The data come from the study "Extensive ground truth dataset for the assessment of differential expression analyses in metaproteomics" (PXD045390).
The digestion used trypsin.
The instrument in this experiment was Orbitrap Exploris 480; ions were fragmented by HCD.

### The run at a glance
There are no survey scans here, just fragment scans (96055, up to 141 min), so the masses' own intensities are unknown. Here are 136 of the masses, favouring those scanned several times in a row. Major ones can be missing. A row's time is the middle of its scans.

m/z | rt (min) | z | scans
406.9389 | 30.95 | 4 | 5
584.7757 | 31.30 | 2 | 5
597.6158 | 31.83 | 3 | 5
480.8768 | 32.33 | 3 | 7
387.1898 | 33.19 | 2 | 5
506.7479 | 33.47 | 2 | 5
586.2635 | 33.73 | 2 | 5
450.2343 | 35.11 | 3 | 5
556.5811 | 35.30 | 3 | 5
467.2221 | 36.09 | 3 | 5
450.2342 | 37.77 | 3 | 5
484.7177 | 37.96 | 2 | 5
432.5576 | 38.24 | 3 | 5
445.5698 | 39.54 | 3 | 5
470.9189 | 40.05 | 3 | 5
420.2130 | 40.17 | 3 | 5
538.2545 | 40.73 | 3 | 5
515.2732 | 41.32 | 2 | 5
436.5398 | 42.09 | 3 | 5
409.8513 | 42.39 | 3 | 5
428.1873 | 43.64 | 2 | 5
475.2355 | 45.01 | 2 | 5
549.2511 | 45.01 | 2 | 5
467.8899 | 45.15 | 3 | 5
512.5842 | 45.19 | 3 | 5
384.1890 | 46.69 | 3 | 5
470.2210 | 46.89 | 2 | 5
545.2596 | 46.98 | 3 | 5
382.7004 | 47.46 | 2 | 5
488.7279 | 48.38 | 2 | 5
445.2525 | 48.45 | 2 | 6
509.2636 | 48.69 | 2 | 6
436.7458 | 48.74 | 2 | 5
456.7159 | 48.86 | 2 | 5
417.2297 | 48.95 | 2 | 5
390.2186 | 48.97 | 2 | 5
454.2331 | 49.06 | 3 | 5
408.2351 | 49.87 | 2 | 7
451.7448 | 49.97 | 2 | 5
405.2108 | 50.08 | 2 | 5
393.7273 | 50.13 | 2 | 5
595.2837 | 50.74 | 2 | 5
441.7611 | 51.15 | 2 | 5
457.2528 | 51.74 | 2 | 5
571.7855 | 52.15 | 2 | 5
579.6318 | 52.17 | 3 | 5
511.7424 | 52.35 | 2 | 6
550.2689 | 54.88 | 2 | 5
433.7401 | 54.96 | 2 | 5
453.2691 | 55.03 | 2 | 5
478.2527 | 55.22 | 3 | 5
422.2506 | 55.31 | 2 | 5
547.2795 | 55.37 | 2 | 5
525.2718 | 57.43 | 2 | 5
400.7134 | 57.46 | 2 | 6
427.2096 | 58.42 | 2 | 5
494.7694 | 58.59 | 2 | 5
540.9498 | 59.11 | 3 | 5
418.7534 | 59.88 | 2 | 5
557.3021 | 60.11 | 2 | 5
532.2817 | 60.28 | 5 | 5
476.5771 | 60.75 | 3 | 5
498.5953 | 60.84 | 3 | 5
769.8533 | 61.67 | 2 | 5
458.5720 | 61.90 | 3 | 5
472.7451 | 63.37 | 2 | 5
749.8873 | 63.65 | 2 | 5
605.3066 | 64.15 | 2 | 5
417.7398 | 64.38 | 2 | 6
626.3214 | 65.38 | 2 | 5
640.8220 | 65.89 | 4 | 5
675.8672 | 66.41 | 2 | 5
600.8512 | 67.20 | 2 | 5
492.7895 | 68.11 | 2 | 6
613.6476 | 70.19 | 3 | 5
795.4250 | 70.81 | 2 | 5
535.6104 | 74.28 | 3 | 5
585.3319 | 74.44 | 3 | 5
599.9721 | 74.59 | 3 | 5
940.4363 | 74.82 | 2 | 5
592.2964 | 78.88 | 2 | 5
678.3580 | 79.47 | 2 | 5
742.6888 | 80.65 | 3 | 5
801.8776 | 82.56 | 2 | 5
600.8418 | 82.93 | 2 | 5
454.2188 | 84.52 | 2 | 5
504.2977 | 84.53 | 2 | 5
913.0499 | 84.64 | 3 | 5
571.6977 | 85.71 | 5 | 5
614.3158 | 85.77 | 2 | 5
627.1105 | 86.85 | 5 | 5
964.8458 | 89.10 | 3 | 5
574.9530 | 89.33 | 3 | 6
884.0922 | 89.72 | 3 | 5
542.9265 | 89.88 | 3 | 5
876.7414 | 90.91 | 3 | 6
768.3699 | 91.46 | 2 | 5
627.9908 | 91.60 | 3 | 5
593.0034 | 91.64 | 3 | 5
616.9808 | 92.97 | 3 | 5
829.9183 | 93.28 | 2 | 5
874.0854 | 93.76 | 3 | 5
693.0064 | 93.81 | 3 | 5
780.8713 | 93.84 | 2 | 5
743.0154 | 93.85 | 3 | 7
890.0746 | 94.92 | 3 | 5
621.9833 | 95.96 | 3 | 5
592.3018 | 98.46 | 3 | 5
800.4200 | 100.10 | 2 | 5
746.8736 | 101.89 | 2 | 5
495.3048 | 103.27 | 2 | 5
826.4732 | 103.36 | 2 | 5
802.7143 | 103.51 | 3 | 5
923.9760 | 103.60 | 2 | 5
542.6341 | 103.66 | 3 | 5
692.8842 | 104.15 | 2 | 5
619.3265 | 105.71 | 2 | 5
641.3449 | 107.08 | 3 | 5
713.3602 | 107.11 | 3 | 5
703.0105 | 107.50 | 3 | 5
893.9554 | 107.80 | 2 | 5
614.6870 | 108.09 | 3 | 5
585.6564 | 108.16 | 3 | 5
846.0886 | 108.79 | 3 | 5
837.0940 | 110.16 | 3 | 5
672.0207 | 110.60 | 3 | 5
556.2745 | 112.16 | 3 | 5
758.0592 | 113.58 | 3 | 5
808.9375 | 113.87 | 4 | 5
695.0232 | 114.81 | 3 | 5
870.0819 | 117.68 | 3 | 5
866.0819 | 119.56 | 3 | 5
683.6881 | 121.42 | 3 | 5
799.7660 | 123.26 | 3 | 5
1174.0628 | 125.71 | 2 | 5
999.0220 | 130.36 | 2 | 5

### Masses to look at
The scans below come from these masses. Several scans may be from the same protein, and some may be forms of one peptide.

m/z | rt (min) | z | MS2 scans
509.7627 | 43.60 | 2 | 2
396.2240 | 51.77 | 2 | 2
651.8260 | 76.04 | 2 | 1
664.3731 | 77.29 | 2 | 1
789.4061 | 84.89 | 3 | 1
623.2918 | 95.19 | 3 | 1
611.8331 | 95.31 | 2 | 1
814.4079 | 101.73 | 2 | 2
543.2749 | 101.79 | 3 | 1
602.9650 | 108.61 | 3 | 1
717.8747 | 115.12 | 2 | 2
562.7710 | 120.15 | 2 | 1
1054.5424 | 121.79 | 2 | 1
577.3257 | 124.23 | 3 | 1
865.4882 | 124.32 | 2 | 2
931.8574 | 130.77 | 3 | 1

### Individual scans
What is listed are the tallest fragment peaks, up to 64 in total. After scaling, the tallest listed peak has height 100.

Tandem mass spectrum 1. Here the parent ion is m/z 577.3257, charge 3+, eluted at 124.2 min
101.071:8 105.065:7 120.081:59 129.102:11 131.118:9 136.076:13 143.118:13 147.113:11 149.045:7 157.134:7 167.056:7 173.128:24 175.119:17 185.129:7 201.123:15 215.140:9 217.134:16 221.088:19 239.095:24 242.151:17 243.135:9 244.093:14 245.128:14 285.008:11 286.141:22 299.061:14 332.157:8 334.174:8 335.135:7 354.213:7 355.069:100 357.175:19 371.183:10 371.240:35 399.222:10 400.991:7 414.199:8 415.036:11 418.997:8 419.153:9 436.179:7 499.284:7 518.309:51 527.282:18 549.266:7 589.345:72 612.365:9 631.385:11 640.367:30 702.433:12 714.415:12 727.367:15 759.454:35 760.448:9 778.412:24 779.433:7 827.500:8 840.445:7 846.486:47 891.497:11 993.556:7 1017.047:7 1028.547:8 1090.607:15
Likeliest peptide: LQDGILPFSGLAFPVR, almost certain
Identified fragments: y5 589.345, immonium F 120.081, y4 518.309, y8 846.486, y7 759.454, y3 371.240, b6 640.367, int DGI 286.141, b3 357.175, b5 527.282, b2 242.151, y1 175.119, int PF-CO 217.134, y10 1090.607, int QD 244.093, int PF 245.128, y6 702.433, int DGIL 399.222, b4 414.199, immonium Q 101.071, b10 1028.547, a5 499.284, int LA-CO 157.134, y3-NH3 354.213, int LA 185.129, y9 993.556

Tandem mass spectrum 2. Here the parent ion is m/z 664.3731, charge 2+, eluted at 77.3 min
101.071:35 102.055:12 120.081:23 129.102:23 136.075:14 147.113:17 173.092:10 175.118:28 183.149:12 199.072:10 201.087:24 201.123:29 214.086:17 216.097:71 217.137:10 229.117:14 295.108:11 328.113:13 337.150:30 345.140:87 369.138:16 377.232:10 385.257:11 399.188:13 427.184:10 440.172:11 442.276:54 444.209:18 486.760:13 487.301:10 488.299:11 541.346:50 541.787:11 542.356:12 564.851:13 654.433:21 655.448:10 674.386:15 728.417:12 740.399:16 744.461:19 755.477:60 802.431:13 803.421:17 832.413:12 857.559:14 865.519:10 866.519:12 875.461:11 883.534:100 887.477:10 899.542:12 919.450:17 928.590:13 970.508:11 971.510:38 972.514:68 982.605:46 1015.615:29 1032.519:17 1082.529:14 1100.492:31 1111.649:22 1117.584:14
Likeliest peptide: TNEVQTIVGPIR at M+1, almost certain
Identified fragments: y8 883.534, b3 345.140, b2 216.097, y7 755.477, y4 442.276, y5 541.346, y9 982.605, immonium Q 101.071, int EV-CO 201.123, y1 175.118, y10 1111.649, y6 654.433, b4 444.209, int EV 229.117, b3-NH3 328.113, y8-NH3 866.519, immonium E 102.055, y3 385.257, b4-NH3 427.184, y8-H2O 865.519, b2-NH3 199.072

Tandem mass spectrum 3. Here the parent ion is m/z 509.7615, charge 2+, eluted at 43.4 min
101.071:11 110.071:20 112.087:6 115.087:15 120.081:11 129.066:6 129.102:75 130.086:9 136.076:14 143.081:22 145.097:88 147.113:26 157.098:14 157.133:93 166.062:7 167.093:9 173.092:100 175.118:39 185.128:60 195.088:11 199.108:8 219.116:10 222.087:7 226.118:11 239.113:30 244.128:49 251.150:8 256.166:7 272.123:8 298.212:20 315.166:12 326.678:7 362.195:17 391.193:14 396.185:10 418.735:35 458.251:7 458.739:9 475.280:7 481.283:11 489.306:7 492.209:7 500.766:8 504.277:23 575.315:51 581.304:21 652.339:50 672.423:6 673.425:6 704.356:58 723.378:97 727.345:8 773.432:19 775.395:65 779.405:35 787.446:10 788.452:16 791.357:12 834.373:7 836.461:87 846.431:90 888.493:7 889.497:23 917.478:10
Likeliest peptide: TAAAEALSER, almost certain
Identified fragments: b2 173.092, y8 846.431, a2 145.097, y7 775.395, y6 704.356, y5 575.315, b3 244.128, y1 175.118, y4 504.277, y3 391.193, b4 315.166, b3-H2O 226.118, int AAE 272.123, immonium R-NH3 112.087

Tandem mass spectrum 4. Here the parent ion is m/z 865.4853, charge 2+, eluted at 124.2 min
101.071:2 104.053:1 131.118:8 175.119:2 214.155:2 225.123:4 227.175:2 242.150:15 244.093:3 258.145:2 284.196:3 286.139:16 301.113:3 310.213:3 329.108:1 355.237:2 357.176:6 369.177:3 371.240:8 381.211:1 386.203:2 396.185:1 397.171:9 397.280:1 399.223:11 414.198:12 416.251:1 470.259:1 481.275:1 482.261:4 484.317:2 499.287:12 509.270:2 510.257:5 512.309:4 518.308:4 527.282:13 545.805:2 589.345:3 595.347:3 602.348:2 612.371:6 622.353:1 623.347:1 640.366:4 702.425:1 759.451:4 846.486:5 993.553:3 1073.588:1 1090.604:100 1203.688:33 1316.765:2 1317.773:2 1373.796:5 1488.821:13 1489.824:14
The same neutral mass as scan 1, in a different charge state and at about the same time. Recurring here: that scan's y3, y4, y5, y6, y7, y8, y9 and y10.
Likeliest peptide: LQDGILPFSGLAFPVR, almost certain
Identified fragments: y10 1090.604, y11 1203.688, int DGI 286.139, b2 242.150, y14 M+1 1489.824, y14 1488.821, b5 527.282, a5 499.287, b4 414.198, int DGIL 399.223, b4-NH3 397.171, y3 371.240, b3 357.176, a6 612.371, b5-NH3 510.257, y8 846.486, y13 1373.796, b6 640.366, y7 759.451, b2-NH3 225.123, y4 518.308, y9 993.553, y5 589.345, int QD 244.093, int GIL 284.196, int QDG 301.113, a4 386.203, b5-H2O 509.270, int SGL 258.145, y1 175.119, y12 M+1 1317.773, y12 1316.765, immonium Q 101.071, y10 2+ 545.805, a2 214.155, y11 2+ 602.348, int IL 227.175, b6-H2O 622.353, b4-H2O 396.185, y6 702.425

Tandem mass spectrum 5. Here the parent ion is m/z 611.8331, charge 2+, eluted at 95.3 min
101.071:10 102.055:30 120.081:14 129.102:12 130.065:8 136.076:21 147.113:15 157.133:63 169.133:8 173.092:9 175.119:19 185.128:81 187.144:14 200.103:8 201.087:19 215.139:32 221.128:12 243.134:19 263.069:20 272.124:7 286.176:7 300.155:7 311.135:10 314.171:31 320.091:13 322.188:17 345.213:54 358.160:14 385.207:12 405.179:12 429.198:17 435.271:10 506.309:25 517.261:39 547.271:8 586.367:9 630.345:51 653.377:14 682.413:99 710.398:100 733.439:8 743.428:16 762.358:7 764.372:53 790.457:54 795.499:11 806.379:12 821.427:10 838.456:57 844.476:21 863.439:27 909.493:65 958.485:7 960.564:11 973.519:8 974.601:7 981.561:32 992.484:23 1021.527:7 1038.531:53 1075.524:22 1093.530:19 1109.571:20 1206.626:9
Likeliest peptide: LAEAQGFAIFR, almost certain
Identified fragments: y6 710.398, b2 185.128, y8 909.493, a2 157.133, y7 838.456, y9 1038.531, b3 314.171, immonium E 102.055, y4 506.309, y10 1109.571, y1 175.119, y2 322.188, y5 653.377, immonium F 120.081, b4 385.207, y3 435.271, immonium Q 101.071, y7-NH3 821.427, int AEA 272.124, a3 286.176
Probably mixed in: YFRPAEVETLLGDPTK (3+), giving y1 147.113, y3 345.213, y5 517.261, y6 630.345, y7 743.428, b6 764.372, y8 844.476, b7 863.439, y9 973.519, b8 992.484, b9 1093.530

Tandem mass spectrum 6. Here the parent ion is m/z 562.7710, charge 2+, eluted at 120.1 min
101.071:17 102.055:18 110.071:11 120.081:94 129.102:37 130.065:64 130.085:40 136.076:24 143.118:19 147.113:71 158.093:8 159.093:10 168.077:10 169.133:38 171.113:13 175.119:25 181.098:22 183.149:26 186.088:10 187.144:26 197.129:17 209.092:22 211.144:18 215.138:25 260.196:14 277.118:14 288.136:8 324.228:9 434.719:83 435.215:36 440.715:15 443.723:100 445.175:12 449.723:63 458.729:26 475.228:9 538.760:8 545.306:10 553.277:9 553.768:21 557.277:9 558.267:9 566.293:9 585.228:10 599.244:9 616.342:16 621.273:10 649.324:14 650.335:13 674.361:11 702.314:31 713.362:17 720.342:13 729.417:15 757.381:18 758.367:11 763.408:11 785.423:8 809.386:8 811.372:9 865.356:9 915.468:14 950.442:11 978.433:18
Likeliest peptide: no confident match

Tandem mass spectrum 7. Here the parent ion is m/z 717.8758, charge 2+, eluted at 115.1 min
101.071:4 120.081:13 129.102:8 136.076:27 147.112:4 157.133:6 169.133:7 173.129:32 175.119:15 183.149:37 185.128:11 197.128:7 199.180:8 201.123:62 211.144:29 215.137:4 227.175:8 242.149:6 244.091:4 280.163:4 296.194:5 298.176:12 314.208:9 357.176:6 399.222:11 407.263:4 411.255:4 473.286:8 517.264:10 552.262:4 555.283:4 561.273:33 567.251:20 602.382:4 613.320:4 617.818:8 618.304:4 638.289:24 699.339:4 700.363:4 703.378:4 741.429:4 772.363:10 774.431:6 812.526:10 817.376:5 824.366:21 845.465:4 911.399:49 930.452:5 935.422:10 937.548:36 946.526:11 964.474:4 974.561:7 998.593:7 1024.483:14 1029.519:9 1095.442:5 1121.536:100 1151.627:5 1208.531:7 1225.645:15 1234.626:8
Likeliest peptide: SLLPLSWAGGYDR, almost certain
Identified fragments: y10 1121.536, b2 201.123, y8 911.399, int LP-CO 183.149, y10 2+ 561.273, a2 173.129, int LP 211.144, immonium Y 136.076, y6 638.289, y7 824.366, y5 567.251, y1 175.119, y9 1024.483, int PLS 298.176, b3 314.208, int LL-CO 199.180, y11 2+ 617.818, y11 1234.626, int LL 227.175, b3-H2O 296.194, y10-H2O 2+ 552.262, int PLS-H2O 280.163, b4 411.255

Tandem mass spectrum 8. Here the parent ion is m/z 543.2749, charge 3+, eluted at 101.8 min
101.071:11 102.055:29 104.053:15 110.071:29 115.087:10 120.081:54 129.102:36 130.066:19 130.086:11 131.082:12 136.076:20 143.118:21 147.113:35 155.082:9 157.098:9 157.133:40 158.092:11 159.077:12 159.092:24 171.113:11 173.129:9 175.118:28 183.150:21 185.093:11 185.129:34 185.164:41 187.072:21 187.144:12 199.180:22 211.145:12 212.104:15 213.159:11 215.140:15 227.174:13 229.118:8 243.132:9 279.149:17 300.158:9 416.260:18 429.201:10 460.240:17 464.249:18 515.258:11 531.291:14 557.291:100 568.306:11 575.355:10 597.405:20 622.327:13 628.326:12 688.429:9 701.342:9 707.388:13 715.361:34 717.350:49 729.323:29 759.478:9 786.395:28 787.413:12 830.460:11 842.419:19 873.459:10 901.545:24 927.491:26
Likeliest peptide: SPNPFWLASAPPTDK, almost certain
Identified fragments: y5 557.291, immonium F 120.081, y1-H2O 129.102, y1 147.113, y7 715.361, b6 729.323, y8 786.395, immonium W 159.092, b7 842.419, y4 460.240, y5 2+ 279.149, y6 628.326, b2 185.093, y1-NH3 130.086, a2 157.098, a6 701.342

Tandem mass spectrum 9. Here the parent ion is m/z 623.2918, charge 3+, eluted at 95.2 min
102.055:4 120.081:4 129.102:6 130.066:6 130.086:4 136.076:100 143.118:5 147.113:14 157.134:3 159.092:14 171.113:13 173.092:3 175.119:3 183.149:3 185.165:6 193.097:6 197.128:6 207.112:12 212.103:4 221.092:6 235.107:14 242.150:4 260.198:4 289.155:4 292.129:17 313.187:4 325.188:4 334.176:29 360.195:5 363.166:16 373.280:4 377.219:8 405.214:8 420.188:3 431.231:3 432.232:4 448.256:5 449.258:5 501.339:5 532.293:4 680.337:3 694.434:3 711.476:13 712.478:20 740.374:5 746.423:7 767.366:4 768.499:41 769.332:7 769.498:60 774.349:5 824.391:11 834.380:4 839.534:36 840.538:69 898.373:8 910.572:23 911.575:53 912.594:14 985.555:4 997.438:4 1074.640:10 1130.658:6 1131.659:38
Likeliest peptide: LVC[+57.0215]ELENWGSSNAGFGK, highly likely
Identified fragments: y3-NH3 334.176, immonium W 159.092, y1 147.113, y9 824.391, y1-H2O 129.102, a2 185.165, y1-NH3 130.086, immonium E 102.055, y8 767.366, immonium F 120.081, y7 680.337
Probably mixed in: IGYAAGPIQLIK (2+), giving b2 171.113, y2 260.198, y3 373.280, b4 405.214, y4 501.339, y6 711.476, y7 768.499, y8 839.534, y9 910.572, y11 1130.658

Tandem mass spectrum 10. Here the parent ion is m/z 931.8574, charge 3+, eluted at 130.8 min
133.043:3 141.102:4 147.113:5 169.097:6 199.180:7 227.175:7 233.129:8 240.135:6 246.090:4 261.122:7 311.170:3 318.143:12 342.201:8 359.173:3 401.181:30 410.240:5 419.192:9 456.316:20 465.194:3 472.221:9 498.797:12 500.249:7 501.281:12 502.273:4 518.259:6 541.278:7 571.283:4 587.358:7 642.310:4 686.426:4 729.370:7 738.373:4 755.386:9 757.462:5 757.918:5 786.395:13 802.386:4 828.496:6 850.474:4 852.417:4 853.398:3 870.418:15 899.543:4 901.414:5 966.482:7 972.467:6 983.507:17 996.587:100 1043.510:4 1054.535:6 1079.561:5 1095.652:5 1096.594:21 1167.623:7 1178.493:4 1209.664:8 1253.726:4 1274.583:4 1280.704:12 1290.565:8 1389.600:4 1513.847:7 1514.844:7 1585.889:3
Likeliest peptide: LIDLDNADLLIAPYGTVPAAAVMPLVK, almost certain
Identified fragments: y10 996.587, b10 1096.594, y4 456.316, b9 983.507, b8 870.418, b12 1280.704, int PYG 318.143, y10 2+ 498.797, int PYGT 419.192, b7 755.386, int PY-CO 233.129, b3 342.201, b11 1209.664, y15 M+1 1514.844, int PY 261.122, int PAAAVM 541.278, y15 1513.847, b2 227.175, y5 587.358, a2 199.180, b9-NH3 966.482, int PYGTV 518.259, int AP 169.097, y8 828.496, int PAA 240.135, b10-NH3 1079.561, y11 1095.652, int PAAAV 410.240, y1 147.113, y7 757.462, y13 1253.726, b8-H2O 852.417, b7-NH3 738.373, y9 899.543, y6 686.426, int AP-CO 141.102, b8-NH3 853.398, int PAAA 311.170

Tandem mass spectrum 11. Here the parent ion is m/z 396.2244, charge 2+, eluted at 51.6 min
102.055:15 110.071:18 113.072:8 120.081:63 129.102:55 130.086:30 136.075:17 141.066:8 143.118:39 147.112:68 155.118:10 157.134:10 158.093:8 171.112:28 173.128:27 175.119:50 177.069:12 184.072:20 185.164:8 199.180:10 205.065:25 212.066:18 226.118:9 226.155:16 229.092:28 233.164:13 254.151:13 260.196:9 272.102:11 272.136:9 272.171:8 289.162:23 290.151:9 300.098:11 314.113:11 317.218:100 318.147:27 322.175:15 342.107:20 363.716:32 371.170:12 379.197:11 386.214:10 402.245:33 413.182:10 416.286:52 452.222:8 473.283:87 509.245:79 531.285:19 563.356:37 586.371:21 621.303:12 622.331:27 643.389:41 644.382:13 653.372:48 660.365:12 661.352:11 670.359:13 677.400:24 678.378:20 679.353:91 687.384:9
Likeliest peptide: NNFVGIK, almost certain
Identified fragments: y3 317.218, y1 147.112, immonium F 120.081, y1-H2O 129.102, y4 416.286, y5 563.356, y1-NH3 130.086, b2 229.092, y6 677.400, b2-NH3 212.066, y6-NH3 660.365, y2 260.196

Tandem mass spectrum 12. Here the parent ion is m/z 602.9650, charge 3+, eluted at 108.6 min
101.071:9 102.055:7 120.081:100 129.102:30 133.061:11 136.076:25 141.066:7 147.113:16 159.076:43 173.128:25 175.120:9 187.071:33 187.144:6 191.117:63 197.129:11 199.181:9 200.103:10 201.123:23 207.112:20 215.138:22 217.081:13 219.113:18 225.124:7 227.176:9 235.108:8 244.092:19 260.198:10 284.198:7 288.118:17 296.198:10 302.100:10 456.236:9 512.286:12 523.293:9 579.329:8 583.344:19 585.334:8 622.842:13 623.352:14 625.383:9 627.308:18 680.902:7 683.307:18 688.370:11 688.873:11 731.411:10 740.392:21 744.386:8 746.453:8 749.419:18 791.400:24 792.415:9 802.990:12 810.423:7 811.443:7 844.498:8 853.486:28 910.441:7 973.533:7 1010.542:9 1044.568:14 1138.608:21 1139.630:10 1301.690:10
Likeliest peptide: AFTDAYGDILLDHIDK, almost certain
Identified fragments: immonium F 120.081, a2 191.117, y1-H2O 129.102, y7 853.486, immonium Y 136.076, y10 1138.608, y6 740.392, b2 219.113, y5 627.308, int TDA 288.118, y1 147.113, y4 512.286, y11 1301.690, y13 2+ 744.386

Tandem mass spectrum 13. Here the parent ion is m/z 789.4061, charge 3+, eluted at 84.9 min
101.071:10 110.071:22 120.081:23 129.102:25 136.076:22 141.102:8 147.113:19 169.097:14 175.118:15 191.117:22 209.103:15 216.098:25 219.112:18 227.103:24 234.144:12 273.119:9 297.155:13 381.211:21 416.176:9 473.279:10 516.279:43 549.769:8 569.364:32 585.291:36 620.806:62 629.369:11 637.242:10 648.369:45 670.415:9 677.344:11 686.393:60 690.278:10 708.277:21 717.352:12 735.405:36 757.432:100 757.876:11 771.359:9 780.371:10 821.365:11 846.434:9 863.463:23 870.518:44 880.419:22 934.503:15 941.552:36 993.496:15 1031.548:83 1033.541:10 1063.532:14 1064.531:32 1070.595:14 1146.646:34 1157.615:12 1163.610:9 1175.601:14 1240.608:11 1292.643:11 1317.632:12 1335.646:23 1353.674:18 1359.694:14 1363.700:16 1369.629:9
Likeliest peptide: KVELVTYDDQGSPAQSPGIFSK, highly likely
Identified fragments: y10 1031.548, y6 648.369, y10 2+ 516.279, y7 735.405, b5 569.364, y1-H2O 129.102, y8 863.463, immonium F 120.081, b12 1335.646, immonium Y 136.076, y3 381.211, y1 147.113, y9 934.503, b19 2+ 993.496, b9 1063.532, y12 1175.601, int PAQ 297.155, b12-H2O 1317.632, y2 234.144, immonium Q 101.071, b6 670.415, int QGS 273.119, y8-NH3 846.434
Probably mixed in: AFSDSEAIAGGVNLAR (2+), giving y1 175.118, b2 219.112, y4 473.279, y6 629.369, b6 637.242, y7 686.393, y8 757.432, b8 821.365, y9 870.518, y10 941.552, y11 1070.595, y14 1359.694

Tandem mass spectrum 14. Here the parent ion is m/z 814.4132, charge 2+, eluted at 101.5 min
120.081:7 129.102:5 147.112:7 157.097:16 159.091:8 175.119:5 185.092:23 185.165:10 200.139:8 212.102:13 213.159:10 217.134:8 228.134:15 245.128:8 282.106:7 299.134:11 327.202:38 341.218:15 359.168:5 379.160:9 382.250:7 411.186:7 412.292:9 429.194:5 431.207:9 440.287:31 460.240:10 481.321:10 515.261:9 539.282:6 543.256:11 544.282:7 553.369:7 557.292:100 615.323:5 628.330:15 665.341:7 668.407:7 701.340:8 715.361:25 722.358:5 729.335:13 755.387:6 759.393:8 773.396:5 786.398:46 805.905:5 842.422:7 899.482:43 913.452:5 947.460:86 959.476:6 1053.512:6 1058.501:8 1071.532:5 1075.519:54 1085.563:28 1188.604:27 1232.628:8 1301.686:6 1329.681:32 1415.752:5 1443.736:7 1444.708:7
The same neutral mass as scan 8, in a different charge state and at about the same time. Recurring here: that scan's b6, b7, y1, y4, y5, y6, y7 and y8.
Likeliest peptide: SPNPFWLASAPPTDK, almost certain
Identified fragments: y5 557.292, y8 786.398, y9 899.482, y12 1329.681, y10 1085.563, y7 715.361, b2 185.092, a2 157.097, y6 628.330, b6 729.335, int PN 212.102, b3 299.134, b5 543.256, y4 460.240, a5 515.261, int PFW 431.207, b4-NH3 379.160, y11 1232.628, int PF 245.128, int PF-CO 217.134, a6 701.340, immonium W 159.091, int PPTD 411.186, b7 842.422, immonium F 120.081, y1 147.112, y13 1443.736, y12 2+ 665.341, b3-NH3 282.106, b10-H2O 1053.512, int PNPFWL 755.387, y5-H2O 539.282, int NPF 359.168, b8 913.452, y1-H2O 129.102, b10 1071.532
Probably mixed in: VLNLIQPQMESLSR (2+), giving y1 175.119, b2 213.159, b3 327.202, b4 440.287, b5 553.369, y8 947.460, y9 1075.519, y10 1188.604, y11 1301.686

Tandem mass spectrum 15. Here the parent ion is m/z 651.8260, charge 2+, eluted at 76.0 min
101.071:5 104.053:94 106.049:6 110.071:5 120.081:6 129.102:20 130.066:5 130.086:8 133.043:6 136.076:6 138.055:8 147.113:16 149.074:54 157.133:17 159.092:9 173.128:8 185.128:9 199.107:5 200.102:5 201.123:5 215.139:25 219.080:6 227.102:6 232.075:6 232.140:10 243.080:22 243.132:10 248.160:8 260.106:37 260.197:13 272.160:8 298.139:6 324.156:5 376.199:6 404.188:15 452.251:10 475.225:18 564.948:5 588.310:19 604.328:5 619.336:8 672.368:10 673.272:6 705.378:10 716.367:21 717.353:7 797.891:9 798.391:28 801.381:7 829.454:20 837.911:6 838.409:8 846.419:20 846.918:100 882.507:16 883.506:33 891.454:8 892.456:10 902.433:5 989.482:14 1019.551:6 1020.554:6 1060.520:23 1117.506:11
Likeliest peptide: EIAC[+57.0215]LQLAGDGR, almost certain
Identified fragments: a2 215.139, y10 1060.520, y7 716.367, y8 829.454, y6 588.310, y5 475.225, y4 404.188, y9 989.482, y2 232.140, b2 243.132, immonium C(cam) 133.043, immonium Q 101.071
Probably mixed in: MQPPEAYDKWTTNELK (3+), giving y1 147.113, b2 260.106, y2 260.197, y5 604.328, y6 705.378, y7 891.454, y8 1019.551

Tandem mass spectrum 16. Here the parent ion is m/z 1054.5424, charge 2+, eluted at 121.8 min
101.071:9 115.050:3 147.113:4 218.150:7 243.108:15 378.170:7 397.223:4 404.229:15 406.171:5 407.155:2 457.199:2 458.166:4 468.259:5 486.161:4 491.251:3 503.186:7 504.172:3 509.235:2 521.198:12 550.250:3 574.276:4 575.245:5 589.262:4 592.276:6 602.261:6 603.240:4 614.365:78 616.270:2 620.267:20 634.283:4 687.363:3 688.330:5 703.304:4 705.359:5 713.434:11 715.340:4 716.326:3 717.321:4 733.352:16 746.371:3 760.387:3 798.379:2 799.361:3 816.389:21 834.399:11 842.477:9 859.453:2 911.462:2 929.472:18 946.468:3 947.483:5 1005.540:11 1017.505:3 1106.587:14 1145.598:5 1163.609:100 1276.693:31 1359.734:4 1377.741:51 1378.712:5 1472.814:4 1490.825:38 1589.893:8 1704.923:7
Likeliest peptide: no confident match

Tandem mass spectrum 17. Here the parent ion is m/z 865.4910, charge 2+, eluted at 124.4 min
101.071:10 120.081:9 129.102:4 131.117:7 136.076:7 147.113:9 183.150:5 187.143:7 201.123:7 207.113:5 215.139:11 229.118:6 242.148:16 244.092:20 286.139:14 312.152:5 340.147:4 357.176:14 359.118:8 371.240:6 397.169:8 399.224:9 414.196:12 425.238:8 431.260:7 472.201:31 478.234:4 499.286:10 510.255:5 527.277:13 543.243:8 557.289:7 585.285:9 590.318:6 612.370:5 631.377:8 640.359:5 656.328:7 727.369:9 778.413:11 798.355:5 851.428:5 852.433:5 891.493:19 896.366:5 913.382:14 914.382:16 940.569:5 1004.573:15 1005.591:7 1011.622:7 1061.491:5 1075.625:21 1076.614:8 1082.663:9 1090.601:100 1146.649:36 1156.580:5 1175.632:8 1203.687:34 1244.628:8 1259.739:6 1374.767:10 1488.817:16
Same precursor as scan 4 and at about the same time. Shared peaks include that scan's b3, b4, b5, b6, y3, y10, y11 and y14.
Likeliest peptide: LQDGILPFSGLAFPVR, highly likely
Identified fragments: y10 1090.601, y11 1203.687, b2 242.148, y14 1488.817, b3 357.176, int DGI 286.139, b5 527.277, b4 414.196, a5 499.286, immonium Q 101.071, immonium F 120.081, int DGIL 399.224, b4-NH3 397.169, y3 371.240, a6 612.370, b5-NH3 510.255, b6 640.359, b3-NH3 340.147

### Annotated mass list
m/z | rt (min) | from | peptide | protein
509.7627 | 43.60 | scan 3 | TAAAEALSER | visR
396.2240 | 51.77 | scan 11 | NNFVGIK | pydA
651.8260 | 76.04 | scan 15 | EIAC[+57.0215]LQLAGDGR | visR
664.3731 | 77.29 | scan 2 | TNEVQTIVGPIR at M+1 | livJ
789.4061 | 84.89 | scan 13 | KVELVTYDDQGSPAQSPGIFSK | livJ
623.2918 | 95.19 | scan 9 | LVC[+57.0215]ELENWGSSNAGFGK | visR
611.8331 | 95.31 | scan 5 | LAEAQGFAIFR | visR
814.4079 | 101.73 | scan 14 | SPNPFWLASAPPTDK | pydA
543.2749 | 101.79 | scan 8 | SPNPFWLASAPPTDK | pydA
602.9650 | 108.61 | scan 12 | AFTDAYGDILLDHIDK | visR
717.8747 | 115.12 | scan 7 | SLLPLSWAGGYDR | visR
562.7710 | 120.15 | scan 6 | unknown | -
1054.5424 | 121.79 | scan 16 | unknown | -
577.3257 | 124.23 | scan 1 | LQDGILPFSGLAFPVR | visR
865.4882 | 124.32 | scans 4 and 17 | LQDGILPFSGLAFPVR | visR
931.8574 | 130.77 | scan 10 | LIDLDNADLLIAPYGTVPAAAVMPLVK | livJ

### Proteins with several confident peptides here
- Scans 1, 3, 4, 5, 7, 9, 12, 15 and 17: 7 peptides of Regulator of flagellar and motility genes, also regulates rem (visR, Q1MLG2, Rhizobium johnstonii). These scans cover residues 39-49, 61-106, 121-136 and 181-202 of its 248 residues.
- Scans 2, 10 and 13: 3 peptides of Branched-chain amino acid ABC transporter binding component (livJ, Q1M9I2, Rhizobium johnstonii). These scans cover residues 73-121 and 351-362 of its 419 residues.
- Scans 8, 11 and 14: 2 peptides of dihydrouracil dehydrogenase (NAD(+)) (pydA, Q1MCY3, Rhizobium johnstonii). These scans cover residues 6-27 of its 437 residues.